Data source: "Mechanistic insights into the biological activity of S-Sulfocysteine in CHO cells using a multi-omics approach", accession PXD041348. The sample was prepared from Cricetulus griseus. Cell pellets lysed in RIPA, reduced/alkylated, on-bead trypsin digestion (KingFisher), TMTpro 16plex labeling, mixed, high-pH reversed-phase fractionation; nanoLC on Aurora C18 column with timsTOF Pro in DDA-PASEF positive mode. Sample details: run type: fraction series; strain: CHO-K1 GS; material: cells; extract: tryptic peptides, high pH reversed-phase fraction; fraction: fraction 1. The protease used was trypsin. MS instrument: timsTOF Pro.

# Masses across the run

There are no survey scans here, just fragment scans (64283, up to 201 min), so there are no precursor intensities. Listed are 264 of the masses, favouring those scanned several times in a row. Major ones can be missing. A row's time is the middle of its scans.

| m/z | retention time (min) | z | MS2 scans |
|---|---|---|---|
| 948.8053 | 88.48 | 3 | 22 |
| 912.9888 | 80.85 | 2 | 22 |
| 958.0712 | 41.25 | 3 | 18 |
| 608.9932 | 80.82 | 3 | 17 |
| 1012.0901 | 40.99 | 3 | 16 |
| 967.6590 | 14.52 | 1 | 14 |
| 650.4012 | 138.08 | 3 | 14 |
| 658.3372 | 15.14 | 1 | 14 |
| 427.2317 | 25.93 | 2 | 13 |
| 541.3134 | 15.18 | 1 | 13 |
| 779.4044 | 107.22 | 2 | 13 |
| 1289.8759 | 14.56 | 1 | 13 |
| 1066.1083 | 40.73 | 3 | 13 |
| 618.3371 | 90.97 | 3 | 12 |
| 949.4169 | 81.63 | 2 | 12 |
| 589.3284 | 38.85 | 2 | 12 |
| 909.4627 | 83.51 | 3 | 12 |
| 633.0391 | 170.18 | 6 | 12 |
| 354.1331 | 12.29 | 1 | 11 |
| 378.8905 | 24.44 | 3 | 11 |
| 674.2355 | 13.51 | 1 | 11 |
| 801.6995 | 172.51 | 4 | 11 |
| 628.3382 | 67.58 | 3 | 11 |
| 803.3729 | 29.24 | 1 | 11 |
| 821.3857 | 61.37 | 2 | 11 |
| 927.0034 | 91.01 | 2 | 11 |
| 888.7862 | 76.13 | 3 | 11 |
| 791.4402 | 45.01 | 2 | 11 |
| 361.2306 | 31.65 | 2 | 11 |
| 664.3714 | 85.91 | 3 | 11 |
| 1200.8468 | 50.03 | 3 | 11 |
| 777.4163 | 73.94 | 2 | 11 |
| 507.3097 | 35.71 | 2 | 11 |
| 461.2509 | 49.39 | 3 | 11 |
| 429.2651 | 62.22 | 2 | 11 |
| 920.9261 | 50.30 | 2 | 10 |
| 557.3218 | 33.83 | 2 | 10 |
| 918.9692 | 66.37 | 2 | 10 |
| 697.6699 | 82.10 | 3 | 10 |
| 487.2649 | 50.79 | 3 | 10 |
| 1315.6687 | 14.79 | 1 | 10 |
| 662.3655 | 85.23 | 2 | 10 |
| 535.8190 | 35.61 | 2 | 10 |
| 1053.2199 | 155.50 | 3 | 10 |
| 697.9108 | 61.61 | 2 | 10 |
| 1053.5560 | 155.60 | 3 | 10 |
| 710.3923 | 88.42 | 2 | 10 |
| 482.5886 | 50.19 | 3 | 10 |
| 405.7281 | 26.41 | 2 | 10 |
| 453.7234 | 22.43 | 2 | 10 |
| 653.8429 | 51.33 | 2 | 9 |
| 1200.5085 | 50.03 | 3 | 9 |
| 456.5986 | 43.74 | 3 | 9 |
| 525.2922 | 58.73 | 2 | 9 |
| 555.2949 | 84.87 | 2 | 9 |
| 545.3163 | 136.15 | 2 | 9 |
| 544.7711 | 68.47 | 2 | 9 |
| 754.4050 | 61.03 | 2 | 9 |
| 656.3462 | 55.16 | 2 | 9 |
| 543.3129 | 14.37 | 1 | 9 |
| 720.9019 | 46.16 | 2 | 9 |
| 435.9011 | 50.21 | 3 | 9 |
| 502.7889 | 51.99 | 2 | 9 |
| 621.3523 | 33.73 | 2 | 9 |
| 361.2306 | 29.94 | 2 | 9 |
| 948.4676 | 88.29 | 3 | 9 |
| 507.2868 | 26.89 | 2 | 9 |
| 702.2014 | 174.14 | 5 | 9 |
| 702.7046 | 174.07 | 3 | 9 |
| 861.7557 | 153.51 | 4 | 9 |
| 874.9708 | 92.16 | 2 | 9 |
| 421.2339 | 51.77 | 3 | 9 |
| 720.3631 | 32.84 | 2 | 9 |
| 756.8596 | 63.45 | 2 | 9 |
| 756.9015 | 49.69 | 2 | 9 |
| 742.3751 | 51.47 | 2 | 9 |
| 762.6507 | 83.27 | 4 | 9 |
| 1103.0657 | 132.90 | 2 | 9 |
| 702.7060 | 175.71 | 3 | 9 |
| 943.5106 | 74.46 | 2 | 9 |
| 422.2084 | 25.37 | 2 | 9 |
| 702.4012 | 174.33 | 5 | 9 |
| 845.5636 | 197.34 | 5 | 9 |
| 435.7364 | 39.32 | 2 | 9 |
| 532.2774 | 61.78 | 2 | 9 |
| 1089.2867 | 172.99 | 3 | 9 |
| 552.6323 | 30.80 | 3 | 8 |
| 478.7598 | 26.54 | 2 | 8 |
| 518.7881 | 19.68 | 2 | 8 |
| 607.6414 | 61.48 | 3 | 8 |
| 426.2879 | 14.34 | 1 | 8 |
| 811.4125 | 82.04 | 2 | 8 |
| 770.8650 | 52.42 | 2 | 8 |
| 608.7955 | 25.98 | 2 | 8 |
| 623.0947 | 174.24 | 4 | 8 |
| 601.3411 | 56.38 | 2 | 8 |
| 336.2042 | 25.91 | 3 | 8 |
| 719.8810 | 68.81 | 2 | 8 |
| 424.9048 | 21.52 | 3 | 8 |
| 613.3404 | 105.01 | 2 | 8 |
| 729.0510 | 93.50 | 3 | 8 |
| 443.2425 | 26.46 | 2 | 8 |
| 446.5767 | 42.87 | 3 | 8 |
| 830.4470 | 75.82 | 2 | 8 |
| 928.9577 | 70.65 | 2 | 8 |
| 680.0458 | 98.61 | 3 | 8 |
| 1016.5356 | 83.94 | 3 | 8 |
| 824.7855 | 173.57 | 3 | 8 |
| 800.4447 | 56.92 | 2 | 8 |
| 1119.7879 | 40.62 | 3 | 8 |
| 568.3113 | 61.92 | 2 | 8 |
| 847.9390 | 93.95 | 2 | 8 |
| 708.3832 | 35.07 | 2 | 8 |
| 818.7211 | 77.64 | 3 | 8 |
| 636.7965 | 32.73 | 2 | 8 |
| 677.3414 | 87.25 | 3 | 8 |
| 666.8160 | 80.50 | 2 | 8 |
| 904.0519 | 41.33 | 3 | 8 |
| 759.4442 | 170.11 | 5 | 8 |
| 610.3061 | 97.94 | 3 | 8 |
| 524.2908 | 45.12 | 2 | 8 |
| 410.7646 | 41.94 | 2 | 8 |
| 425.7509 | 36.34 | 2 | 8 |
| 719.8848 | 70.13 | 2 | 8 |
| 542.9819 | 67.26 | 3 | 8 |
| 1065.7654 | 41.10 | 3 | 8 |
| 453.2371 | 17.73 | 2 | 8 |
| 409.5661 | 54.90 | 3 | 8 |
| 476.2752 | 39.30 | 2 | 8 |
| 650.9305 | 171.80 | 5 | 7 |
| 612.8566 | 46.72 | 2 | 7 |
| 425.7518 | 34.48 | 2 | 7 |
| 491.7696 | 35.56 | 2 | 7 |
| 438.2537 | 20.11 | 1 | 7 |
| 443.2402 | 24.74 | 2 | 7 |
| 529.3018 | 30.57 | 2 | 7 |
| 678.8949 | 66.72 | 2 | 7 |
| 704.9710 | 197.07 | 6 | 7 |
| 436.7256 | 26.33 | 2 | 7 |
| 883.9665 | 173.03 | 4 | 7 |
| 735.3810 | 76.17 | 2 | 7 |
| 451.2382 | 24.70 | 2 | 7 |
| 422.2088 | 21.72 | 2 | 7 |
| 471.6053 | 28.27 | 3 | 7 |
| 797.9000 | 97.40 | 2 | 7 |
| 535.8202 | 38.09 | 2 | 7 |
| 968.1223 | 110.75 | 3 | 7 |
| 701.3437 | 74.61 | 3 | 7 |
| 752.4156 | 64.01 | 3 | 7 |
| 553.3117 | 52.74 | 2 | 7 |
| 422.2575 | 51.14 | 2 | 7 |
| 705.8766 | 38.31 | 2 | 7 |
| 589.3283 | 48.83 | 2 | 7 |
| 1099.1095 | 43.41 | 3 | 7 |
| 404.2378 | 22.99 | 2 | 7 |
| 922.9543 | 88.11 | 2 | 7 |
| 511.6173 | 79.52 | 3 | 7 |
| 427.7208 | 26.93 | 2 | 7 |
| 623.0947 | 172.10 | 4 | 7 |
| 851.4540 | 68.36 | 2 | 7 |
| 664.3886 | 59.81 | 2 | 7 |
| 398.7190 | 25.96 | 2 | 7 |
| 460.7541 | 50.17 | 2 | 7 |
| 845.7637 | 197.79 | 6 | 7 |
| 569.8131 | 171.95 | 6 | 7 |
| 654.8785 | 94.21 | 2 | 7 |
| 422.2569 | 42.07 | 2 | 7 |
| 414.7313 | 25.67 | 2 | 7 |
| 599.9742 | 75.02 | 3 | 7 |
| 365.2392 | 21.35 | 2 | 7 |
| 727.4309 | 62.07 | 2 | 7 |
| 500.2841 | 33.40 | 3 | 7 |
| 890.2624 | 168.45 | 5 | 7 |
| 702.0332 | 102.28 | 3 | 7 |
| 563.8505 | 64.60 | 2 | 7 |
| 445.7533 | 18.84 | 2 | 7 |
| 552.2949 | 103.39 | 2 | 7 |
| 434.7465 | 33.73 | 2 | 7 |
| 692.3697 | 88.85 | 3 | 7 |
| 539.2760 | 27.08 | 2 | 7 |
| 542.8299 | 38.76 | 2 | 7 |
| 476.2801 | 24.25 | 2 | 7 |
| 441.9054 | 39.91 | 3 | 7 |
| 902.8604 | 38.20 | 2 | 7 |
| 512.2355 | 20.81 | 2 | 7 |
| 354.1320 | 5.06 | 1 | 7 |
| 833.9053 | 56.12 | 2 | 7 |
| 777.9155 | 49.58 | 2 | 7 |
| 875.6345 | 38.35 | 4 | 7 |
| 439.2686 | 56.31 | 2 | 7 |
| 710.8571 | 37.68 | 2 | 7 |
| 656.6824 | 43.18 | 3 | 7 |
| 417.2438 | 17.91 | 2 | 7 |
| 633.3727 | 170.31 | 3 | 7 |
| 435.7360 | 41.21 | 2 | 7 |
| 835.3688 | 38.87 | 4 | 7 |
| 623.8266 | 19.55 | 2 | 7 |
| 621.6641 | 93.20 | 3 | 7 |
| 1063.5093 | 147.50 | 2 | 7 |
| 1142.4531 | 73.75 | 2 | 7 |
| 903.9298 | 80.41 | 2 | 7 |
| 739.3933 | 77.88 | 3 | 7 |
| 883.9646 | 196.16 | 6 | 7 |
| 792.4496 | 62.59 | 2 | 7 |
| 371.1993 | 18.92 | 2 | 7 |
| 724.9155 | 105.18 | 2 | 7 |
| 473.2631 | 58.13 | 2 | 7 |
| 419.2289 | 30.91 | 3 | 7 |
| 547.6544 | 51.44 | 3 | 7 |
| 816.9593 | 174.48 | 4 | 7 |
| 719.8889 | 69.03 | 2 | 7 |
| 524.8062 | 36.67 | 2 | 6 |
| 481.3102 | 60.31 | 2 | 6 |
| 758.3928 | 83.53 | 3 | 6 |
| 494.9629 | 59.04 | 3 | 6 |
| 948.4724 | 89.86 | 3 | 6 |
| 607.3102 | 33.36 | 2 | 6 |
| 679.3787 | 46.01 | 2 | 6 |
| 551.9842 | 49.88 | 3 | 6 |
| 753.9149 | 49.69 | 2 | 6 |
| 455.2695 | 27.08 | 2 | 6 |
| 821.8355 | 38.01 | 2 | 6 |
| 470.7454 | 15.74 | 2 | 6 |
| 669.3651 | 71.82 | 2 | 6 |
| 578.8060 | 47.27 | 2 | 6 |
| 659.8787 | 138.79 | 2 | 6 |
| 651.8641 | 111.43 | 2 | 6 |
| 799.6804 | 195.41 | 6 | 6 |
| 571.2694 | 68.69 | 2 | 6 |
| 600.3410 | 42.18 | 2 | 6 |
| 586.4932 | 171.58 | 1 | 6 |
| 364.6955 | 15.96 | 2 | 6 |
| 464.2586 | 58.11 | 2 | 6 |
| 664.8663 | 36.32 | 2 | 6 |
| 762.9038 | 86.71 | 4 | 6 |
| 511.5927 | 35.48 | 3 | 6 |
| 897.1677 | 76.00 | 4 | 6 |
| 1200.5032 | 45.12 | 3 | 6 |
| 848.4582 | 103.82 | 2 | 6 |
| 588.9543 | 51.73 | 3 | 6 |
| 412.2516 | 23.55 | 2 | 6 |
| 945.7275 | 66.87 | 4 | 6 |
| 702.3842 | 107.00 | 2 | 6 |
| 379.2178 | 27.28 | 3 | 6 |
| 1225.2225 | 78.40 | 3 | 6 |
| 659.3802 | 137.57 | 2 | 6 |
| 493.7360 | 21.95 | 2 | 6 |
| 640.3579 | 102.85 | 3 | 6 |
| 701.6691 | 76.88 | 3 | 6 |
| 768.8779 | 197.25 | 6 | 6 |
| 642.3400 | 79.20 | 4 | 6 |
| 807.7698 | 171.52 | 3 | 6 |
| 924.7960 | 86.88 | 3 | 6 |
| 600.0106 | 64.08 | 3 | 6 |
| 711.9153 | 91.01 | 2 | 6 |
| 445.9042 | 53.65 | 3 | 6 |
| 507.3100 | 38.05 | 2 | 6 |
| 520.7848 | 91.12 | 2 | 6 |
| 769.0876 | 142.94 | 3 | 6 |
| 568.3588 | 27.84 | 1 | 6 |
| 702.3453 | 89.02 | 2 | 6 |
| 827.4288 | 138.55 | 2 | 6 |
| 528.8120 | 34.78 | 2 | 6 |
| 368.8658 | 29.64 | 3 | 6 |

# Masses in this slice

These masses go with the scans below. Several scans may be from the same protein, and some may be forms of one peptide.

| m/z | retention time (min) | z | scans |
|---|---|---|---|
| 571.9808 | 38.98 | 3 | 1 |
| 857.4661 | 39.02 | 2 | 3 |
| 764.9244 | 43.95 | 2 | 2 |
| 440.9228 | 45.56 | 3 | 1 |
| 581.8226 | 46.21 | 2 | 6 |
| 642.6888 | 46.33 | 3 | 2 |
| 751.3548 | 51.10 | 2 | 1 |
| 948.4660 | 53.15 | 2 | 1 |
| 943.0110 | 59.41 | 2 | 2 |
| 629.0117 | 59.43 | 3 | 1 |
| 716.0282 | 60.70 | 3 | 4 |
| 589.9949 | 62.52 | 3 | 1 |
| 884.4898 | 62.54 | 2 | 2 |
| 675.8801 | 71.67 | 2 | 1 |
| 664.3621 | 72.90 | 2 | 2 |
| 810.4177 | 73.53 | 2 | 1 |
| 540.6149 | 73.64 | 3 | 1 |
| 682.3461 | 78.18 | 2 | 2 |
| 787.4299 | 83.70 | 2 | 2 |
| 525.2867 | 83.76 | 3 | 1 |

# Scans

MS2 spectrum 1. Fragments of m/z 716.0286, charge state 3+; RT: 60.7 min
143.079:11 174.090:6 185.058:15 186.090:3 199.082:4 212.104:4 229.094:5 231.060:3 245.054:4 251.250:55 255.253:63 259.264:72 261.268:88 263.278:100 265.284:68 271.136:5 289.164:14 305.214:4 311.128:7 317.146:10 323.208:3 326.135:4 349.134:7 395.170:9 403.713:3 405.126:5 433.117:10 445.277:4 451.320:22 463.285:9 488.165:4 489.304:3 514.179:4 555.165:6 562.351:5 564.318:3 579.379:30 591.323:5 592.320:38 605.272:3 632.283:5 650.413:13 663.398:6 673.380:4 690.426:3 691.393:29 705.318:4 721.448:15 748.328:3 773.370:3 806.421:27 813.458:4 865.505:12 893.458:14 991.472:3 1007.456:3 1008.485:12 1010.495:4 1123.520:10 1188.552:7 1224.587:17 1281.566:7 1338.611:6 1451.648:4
Rank 1: [TMTpro]-SAEVDSDDTGGSAAQK[TMTpro] 0.99
Fragment assignments:
m/z 305.214: whole tag
m/z 433.117: int. DSDD
m/z 445.277: b2-H2O
m/z 451.320: y1
m/z 463.285: b2
m/z 562.351: y2-NH3
m/z 579.379: y2
m/z 592.320: b3
m/z 650.413: y3
m/z 663.398: a4
m/z 673.380: b4-H2O
m/z 691.393: b4
m/z 721.448: y4
m/z 806.421: b5
m/z 865.505: y6
m/z 893.458: b6
m/z 1008.485: b7
m/z 1123.520: b8
m/z 1281.566: b10
m/z 1338.611: b11

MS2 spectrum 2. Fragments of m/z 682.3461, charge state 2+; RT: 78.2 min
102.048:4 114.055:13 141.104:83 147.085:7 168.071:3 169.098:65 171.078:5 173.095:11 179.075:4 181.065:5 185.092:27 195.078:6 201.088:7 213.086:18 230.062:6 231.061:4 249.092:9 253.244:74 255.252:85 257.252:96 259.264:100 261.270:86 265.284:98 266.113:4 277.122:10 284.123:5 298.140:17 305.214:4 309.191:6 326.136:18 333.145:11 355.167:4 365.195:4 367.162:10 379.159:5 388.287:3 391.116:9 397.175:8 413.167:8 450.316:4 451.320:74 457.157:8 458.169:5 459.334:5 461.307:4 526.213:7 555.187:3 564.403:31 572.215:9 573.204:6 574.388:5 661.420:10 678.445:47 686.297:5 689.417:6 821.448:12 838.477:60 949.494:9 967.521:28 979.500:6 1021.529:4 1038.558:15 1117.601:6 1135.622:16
Rank 1: [Acetyl]-ADPAEC[Carbamidomethyl]NIK[TMTpro] 0.99
Fragment assignments:
m/z 114.055: b1
m/z 201.088: a2
m/z 284.123: int. DPA
m/z 298.140: a3
m/z 305.214: whole tag
m/z 326.136: b3
m/z 379.159: b4-H2O
m/z 397.175: b4
m/z 413.167: int. DPAE
m/z 451.320: y1
m/z 458.169: int. PAEC[Carbamidomethyl]
m/z 526.213: b5
m/z 564.403: y2
m/z 572.215: int. PAEC[Carbamidomethyl]N
m/z 661.420: y3-NH3
m/z 678.445: y3
m/z 821.448: y4-NH3
m/z 838.477: y4
m/z 967.521: y5
m/z 1021.529: y6-NH3
m/z 1038.558: y6
m/z 1117.601: y7-H2O
m/z 1135.622: y7

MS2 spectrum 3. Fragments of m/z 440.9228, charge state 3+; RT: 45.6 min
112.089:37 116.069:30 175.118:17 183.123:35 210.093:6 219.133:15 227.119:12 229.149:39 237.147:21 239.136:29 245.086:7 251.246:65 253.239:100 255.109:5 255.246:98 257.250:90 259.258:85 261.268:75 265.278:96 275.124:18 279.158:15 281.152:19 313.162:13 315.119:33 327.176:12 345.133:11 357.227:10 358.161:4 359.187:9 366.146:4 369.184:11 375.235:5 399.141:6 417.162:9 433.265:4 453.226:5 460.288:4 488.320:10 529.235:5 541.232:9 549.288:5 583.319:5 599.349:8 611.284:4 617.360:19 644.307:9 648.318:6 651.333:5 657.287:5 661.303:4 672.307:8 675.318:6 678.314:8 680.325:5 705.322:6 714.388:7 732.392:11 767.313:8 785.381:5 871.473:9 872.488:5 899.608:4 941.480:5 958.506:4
Rank 1: [TMTpro]-QRDELLSR 0.90
Fragment assignments:
m/z 175.118: y1
m/z 357.227: y3-H2O
m/z 375.235: y3
m/z 433.265: b1
m/z 488.320: y4
m/z 599.349: y5-H2O
m/z 617.360: y5
m/z 714.388: y6-H2O
m/z 732.392: y6
m/z 871.473: y7-NH3

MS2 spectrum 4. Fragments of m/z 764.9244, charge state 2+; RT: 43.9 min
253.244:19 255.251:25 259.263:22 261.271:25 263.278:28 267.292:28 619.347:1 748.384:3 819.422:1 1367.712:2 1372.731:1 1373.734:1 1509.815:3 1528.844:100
Rank 1: [TMTpro]-GQEEATGTK[TMTpro] 0.90
Fragment assignments:
m/z 619.347: b3
m/z 748.384: b4
m/z 819.422: b5
m/z 1528.844: parent

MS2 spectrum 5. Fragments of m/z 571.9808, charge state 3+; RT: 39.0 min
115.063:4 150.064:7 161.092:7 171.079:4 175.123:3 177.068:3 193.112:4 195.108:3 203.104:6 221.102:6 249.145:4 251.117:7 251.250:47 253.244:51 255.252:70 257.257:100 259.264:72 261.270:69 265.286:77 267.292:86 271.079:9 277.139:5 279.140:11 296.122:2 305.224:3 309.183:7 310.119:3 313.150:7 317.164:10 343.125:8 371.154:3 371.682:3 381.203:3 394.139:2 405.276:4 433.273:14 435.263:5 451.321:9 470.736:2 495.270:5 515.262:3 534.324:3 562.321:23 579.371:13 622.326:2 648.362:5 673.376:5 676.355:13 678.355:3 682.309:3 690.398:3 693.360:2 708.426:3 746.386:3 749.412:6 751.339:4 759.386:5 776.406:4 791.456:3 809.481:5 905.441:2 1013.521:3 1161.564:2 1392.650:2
Rank 1: [TMTpro]-QENTQTEQK[TMTpro] 0.90
Fragment assignments:
m/z 405.276: a1
m/z 433.273: b1
m/z 451.321: y1
m/z 534.324: a2
m/z 562.321: b2
m/z 579.371: y2
m/z 648.362: a3
m/z 676.355: b3
m/z 690.398: y3-H2O
m/z 708.426: y3
m/z 759.386: b4-H2O
m/z 791.456: y4-H2O
m/z 809.481: y4

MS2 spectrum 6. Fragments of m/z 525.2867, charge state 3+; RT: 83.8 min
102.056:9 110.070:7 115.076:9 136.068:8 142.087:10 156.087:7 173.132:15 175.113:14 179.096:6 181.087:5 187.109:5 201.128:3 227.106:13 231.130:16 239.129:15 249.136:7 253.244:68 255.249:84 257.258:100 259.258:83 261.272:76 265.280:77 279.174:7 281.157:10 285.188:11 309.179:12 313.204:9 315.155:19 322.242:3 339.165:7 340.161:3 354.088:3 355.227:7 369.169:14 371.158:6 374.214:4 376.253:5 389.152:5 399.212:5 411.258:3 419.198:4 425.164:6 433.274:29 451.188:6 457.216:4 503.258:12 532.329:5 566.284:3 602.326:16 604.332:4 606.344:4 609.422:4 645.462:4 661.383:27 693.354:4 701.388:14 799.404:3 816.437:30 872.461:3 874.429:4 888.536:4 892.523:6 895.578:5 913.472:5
Rank 1: [TMTpro]-QLDPDVVEAQR 0.90
Fragment assignments:
m/z 102.056: Imm-E
m/z 179.096: y3-NH3 2+
m/z 374.214: y3
m/z 433.274: b1
m/z 503.258: y4
m/z 602.326: y5
m/z 661.383: b3
m/z 701.388: y6
m/z 913.472: y8

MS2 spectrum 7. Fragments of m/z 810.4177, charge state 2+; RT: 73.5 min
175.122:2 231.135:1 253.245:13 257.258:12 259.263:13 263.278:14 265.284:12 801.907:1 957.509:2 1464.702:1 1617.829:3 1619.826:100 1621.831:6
Rank 1: [TMTpro]-DQDNLQAELNR 0.60; another sequence or form 0.40
Fragment assignments:
m/z 175.122: y1
m/z 801.907: parent-NH3 2+
m/z 957.509: y8
m/z 1619.826: parent

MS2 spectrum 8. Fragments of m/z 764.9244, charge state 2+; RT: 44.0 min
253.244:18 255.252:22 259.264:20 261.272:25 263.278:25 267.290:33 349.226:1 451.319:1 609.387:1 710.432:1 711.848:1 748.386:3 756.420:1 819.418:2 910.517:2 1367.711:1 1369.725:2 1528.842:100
Rank 1: [TMTpro]-GQEEATGTK[TMTpro] 0.90
Fragment assignments:
m/z 451.319: y1
m/z 609.387: y3
m/z 710.432: y4
m/z 748.386: b4
m/z 756.420: parent-NH3 2+
m/z 819.418: b5
m/z 910.517: y6
m/z 1528.842: parent

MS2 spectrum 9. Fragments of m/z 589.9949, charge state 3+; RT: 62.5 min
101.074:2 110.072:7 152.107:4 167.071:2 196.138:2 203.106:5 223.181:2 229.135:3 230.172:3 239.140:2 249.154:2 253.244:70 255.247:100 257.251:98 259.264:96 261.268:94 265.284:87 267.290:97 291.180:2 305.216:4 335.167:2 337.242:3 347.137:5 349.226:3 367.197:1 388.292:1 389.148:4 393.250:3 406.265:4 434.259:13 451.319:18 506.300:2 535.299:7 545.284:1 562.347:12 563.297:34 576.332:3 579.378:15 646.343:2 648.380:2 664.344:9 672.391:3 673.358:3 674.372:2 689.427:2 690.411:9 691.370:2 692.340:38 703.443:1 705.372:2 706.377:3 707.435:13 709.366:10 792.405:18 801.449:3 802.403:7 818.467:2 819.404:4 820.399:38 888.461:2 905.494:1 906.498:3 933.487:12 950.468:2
Rank 1: [TMTpro]-EEEQLQQQK[TMTpro] 0.99
Fragment assignments:
m/z 305.216: whole tag
m/z 406.265: a1
m/z 434.259: b1
m/z 451.319: y1
m/z 535.299: a2
m/z 545.284: b2-H2O
m/z 562.347: y2-NH3
m/z 563.297: b2
m/z 579.378: y2
m/z 664.344: a3
m/z 689.427: y3-H2O
m/z 690.411: y3-NH3
m/z 692.340: b3
m/z 707.435: y3
m/z 792.405: a4
m/z 818.467: y4-NH3
m/z 820.399: b4
m/z 905.494: a5
m/z 933.487: b5

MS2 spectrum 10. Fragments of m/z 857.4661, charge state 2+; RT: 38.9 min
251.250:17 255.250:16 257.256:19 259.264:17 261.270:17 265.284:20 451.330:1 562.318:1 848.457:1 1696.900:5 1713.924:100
Rank 1: [TMTpro]-QENTQTEQK[TMTpro] 0.60; another sequence or form 0.40
Fragment assignments:
m/z 562.318: b2
m/z 848.457: parent-H2O 2+
m/z 1713.924: parent

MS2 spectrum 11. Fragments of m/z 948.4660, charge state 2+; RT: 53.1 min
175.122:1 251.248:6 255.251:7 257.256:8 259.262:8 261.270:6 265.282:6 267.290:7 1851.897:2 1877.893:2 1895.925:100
Rank 1: [TMTpro]-DQSTEQTPSDLSQR 0.60; another sequence or form 0.40
Fragment assignments:
m/z 175.122: y1
m/z 1895.925: parent

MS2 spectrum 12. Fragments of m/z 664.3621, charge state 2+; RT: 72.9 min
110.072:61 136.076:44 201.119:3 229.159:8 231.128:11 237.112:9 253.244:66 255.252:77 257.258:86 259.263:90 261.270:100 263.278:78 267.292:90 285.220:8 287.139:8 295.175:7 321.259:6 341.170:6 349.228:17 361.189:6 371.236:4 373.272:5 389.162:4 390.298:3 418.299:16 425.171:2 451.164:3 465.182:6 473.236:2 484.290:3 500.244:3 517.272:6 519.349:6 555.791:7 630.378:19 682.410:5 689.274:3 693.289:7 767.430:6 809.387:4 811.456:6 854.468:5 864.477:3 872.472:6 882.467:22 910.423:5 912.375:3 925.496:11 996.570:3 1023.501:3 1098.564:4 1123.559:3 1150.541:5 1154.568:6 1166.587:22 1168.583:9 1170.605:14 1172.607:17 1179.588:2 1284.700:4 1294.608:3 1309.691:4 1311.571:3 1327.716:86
Rank 1: [TMTpro]-LTYENVER 0.65; another sequence or form 0.35
Fragment assignments:
m/z 136.076: Imm-Y
m/z 287.139: y2-NH3
m/z 390.298: a1
m/z 418.299: b1
m/z 500.244: y4-NH3
m/z 517.272: y4
m/z 519.349: b2
m/z 682.410: b3
m/z 809.387: y6
m/z 811.456: b4
m/z 910.423: y7
m/z 925.496: b5
m/z 1327.716: parent

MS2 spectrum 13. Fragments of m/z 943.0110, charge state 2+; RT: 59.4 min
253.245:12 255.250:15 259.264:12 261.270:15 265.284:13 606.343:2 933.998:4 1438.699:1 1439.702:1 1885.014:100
Rank 1: [TMTpro]-ATEPGGSVNSTEK[TMTpro] 0.60; another sequence or form 0.40
Fragment assignments:
m/z 606.343: b3
m/z 933.998: parent-H2O 2+
m/z 1885.014: parent

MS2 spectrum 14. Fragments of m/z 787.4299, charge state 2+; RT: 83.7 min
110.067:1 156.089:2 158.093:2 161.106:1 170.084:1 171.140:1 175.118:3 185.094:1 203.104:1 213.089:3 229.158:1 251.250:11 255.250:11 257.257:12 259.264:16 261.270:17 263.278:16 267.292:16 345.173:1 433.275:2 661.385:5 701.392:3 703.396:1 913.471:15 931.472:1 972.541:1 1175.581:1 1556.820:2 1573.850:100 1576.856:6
The same neutral mass as scan 6, in a different charge state and at about the same time. Recurring here: that scan's b1, b3, y6 and y8.
Rank 1: [TMTpro]-QLDPDVVEAQR 0.90
Fragment assignments:
m/z 158.093: y1-NH3
m/z 175.118: y1
m/z 433.275: b1
m/z 661.385: b3
m/z 701.392: y6
m/z 913.471: y8
m/z 972.541: b6
m/z 1573.850: parent

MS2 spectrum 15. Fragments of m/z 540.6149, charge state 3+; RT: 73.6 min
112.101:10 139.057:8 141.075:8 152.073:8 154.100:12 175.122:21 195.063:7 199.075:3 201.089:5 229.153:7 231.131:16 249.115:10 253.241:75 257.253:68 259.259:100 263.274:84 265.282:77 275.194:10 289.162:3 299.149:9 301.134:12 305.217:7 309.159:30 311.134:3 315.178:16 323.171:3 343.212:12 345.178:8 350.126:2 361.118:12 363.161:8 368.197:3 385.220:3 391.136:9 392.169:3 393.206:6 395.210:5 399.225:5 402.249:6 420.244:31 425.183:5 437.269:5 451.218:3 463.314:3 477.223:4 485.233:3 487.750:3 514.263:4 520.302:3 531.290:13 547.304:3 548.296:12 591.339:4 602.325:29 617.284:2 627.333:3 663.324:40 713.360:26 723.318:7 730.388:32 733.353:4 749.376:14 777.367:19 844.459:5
Rank 1: [TMTpro]-DQDNLQAELNR 0.99
Fragment assignments:
m/z 175.122: y1
m/z 289.162: y2
m/z 305.217: whole tag
m/z 385.220: y3-NH3
m/z 402.249: y3
m/z 420.244: b1
m/z 514.263: y4-NH3
m/z 520.302: a2
m/z 531.290: y4
m/z 548.296: b2
m/z 602.325: y5
m/z 663.324: b3
m/z 713.360: y6-NH3
m/z 730.388: y6
m/z 749.376: a4
m/z 777.367: b4

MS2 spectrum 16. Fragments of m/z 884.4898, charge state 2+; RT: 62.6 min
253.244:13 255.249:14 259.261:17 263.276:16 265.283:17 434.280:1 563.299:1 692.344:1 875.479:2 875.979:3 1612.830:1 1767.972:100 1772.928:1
Rank 1: [TMTpro]-EEEQLQQQK[TMTpro] 0.90
Fragment assignments:
m/z 563.299: b2
m/z 692.344: b3
m/z 875.479: parent-H2O 2+
m/z 875.979: parent-NH3 2+
m/z 1767.972: parent

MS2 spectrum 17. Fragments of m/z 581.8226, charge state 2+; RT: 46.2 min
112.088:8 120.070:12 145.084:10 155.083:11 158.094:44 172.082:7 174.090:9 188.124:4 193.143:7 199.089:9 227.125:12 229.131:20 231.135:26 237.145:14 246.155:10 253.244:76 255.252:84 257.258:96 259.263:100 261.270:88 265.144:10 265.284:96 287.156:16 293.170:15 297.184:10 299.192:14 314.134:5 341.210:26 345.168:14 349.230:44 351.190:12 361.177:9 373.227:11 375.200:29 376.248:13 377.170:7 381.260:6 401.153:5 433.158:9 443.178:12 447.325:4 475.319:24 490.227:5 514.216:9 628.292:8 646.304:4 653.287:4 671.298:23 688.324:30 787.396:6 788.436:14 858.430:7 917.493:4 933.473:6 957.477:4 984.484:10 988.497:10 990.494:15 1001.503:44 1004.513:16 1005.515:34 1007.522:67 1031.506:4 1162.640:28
Rank 1: [TMTpro]-AVPTDEAR 0.99
Fragment assignments:
m/z 112.088: Imm-R-NH3
m/z 158.094: y1-NH3
m/z 229.131: y2-NH3
m/z 246.155: y2
m/z 375.200: y3
m/z 376.248: b1
m/z 447.325: a2
m/z 475.319: b2
m/z 490.227: y4
m/z 671.298: y6-NH3
m/z 688.324: y6
m/z 787.396: y7
m/z 788.436: b5
m/z 917.493: b6
m/z 1162.640: parent

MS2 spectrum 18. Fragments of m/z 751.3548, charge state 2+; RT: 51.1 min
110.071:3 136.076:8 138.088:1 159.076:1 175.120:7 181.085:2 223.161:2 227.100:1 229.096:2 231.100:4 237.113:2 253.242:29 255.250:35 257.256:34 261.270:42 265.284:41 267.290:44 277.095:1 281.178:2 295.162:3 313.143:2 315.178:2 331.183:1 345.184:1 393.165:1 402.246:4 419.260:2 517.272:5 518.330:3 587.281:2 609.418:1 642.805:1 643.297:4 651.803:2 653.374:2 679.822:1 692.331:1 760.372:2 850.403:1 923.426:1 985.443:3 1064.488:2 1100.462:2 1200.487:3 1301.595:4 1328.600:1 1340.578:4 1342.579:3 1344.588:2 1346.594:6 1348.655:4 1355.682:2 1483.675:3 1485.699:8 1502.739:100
Rank 1: [TMTpro]-NC[Carbamidomethyl]YQDDINR 0.90
Fragment assignments:
m/z 136.076: Imm-Y
m/z 175.120: y1
m/z 402.246: y3
m/z 419.260: b1
m/z 517.272: y4
m/z 760.372: y6
m/z 923.426: y7
m/z 985.443: b5
m/z 1100.462: b6

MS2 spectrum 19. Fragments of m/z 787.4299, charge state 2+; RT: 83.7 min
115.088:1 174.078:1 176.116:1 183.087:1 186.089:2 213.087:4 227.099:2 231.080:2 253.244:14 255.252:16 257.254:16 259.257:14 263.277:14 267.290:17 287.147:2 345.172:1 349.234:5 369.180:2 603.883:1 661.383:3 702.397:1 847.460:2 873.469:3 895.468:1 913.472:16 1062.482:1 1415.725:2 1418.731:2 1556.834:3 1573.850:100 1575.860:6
Rank 1: [TMTpro]-QLDPDVVEAQR 0.60; another sequence or form 0.40
Fragment assignments:
m/z 661.383: b3
m/z 873.469: b5
m/z 895.468: y8-H2O
m/z 913.472: y8
m/z 1573.850: parent

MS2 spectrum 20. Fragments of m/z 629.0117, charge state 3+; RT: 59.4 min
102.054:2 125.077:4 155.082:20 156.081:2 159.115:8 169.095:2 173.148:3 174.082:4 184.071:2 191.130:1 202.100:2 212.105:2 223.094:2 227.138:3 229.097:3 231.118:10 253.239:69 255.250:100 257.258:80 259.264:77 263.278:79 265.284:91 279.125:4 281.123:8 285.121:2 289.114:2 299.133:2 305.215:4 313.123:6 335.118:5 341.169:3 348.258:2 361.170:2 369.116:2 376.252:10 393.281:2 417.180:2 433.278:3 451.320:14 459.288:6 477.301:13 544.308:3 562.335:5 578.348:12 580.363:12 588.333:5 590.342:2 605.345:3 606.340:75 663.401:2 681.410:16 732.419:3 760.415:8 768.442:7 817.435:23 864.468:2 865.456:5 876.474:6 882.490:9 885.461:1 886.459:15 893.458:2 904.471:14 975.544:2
Rank 1: [TMTpro]-ATEPGGSVNSTEK[TMTpro] 0.99
Fragment assignments:
m/z 102.054: Imm-E
m/z 212.105: int. PGG
m/z 299.133: int. PGGS
m/z 305.215: whole tag
m/z 348.258: a1
m/z 376.252: b1
m/z 451.320: y1
m/z 459.288: b2-H2O
m/z 477.301: b2
m/z 578.348: a3
m/z 580.363: y2
m/z 588.333: b3-H2O
m/z 606.340: b3
m/z 663.401: y3-H2O
m/z 681.410: y3
m/z 732.419: a5
m/z 760.415: b5
m/z 768.442: y4
m/z 817.435: b6
m/z 864.468: y5-H2O
m/z 865.456: y5-NH3
m/z 876.474: a7
m/z 882.490: y5
m/z 886.459: b7-H2O
m/z 904.471: b7

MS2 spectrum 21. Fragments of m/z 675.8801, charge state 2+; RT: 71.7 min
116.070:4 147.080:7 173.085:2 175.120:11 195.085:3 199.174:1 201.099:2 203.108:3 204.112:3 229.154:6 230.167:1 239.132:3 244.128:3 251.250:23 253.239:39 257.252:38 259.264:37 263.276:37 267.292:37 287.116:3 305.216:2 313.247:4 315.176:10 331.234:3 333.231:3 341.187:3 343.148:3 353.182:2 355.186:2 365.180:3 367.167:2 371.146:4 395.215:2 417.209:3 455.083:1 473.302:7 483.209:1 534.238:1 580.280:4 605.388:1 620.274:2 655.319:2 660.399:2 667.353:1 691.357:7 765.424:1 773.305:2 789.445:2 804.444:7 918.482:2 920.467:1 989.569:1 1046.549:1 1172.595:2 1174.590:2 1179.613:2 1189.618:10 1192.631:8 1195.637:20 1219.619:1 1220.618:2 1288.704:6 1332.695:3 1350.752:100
Rank 1: [TMTpro]-QEELLASTR 0.70; another sequence or form 0.30
Fragment assignments:
m/z 175.120: y1
m/z 305.216: whole tag
m/z 417.209: y4-NH3
m/z 660.399: y6
m/z 691.357: b3
m/z 789.445: y7
m/z 804.444: b4
m/z 918.482: y8
m/z 1350.752: parent

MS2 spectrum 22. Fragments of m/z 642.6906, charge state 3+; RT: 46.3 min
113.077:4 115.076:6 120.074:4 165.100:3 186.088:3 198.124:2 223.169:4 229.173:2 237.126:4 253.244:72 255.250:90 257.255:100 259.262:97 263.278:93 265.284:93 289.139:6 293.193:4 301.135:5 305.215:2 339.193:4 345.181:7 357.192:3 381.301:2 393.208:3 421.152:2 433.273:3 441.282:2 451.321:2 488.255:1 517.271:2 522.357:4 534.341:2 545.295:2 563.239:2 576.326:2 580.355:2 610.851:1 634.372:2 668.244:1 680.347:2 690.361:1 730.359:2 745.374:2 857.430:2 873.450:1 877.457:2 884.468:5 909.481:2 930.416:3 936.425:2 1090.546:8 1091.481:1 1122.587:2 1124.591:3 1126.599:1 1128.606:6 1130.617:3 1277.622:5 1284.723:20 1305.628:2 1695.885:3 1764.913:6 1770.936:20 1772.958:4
Rank 1: [TMTpro]-QEAGREDSGAVAK[TMTpro] 0.90
Fragment assignments:
m/z 305.215: whole tag
m/z 433.273: b1
m/z 451.321: y1
m/z 488.255: b6 2+
m/z 522.357: y2
m/z 545.295: b2-NH3
m/z 1090.546: b7
m/z 1305.628: b10

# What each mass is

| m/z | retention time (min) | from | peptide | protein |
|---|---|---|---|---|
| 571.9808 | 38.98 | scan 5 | [TMTpro]-QENTQTEQK[TMTpro] | Kinesin-like protein (A0A061IA72) |
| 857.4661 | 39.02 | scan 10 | [TMTpro]-QENTQTEQK[TMTpro] (uncertain) | Kinesin-like protein (A0A061IA72), if the peptide is right |
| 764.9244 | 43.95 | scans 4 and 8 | [TMTpro]-GQEEATGTK[TMTpro] | Usp8 |
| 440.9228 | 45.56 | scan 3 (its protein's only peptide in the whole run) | [TMTpro]-QRDELLSR | Gosr2 (rests on one peptide) |
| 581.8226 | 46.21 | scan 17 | [TMTpro]-AVPTDEAR | E3 ubiquitin-protein ligase MARCHF2 (A0A061I041) |
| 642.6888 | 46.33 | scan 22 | [TMTpro]-QEAGREDSGAVAK[TMTpro] | Usp8 |
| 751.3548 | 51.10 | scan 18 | [TMTpro]-NC[Carbamidomethyl]YQDDINR | Usp8 |
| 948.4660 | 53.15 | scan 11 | [TMTpro]-DQSTEQTPSDLSQR (uncertain) | Vcpip1, if the peptide is right |
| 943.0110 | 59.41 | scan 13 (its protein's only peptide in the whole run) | [TMTpro]-ATEPGGSVNSTEK[TMTpro] (uncertain) | Fam210b, if the peptide is right (rests on one peptide) |
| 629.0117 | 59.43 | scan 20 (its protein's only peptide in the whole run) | [TMTpro]-ATEPGGSVNSTEK[TMTpro] | Fam210b (rests on one peptide) |
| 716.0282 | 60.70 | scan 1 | [TMTpro]-SAEVDSDDTGGSAAQK[TMTpro] | Kinesin-like protein (A0A061IA72) |
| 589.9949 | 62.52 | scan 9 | [TMTpro]-EEEQLQQQK[TMTpro] | Usp8 |
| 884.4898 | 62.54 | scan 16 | [TMTpro]-EEEQLQQQK[TMTpro] | Usp8 |
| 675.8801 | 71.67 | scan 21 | [TMTpro]-QEELLASTR (uncertain) | Kinesin-like protein (A0A061IA72), if the peptide is right |
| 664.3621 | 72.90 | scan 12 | [TMTpro]-LTYENVER (uncertain) | E3 ubiquitin-protein ligase MARCHF2 (A0A061I041), if the peptide is right |
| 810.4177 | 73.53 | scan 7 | [TMTpro]-DQDNLQAELNR (uncertain) | Kinesin-like protein (A0A061IA72), if the peptide is right |
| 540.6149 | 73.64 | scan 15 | [TMTpro]-DQDNLQAELNR | Kinesin-like protein (A0A061IA72) |
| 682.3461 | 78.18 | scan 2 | [Acetyl]-ADPAEC[Carbamidomethyl]NIK[TMTpro] | Kinesin-like protein (A0A061IA72) |
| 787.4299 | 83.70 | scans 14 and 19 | [TMTpro]-QLDPDVVEAQR | Vcpip1 |
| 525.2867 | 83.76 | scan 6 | [TMTpro]-QLDPDVVEAQR | Vcpip1 |

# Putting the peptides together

- Scans 1, 2, 5 and 15: 4 peptides of Kinesin-like protein (H671_3g9463, A0A061IA72). These scans cover residues 2-10, 214-222, 466-476 and 821-836 of its 970 residues. Scans 7, 10 and 21 may belong here too.
- Scans 4, 8, 9, 16, 18 and 22: 4 peptides of Ubiquitin carboxyl-terminal hydrolase 8 (Usp8, G3H049). These scans cover residues 129-137, 139-151, 537-545 and 765-773 of its 1075 residues.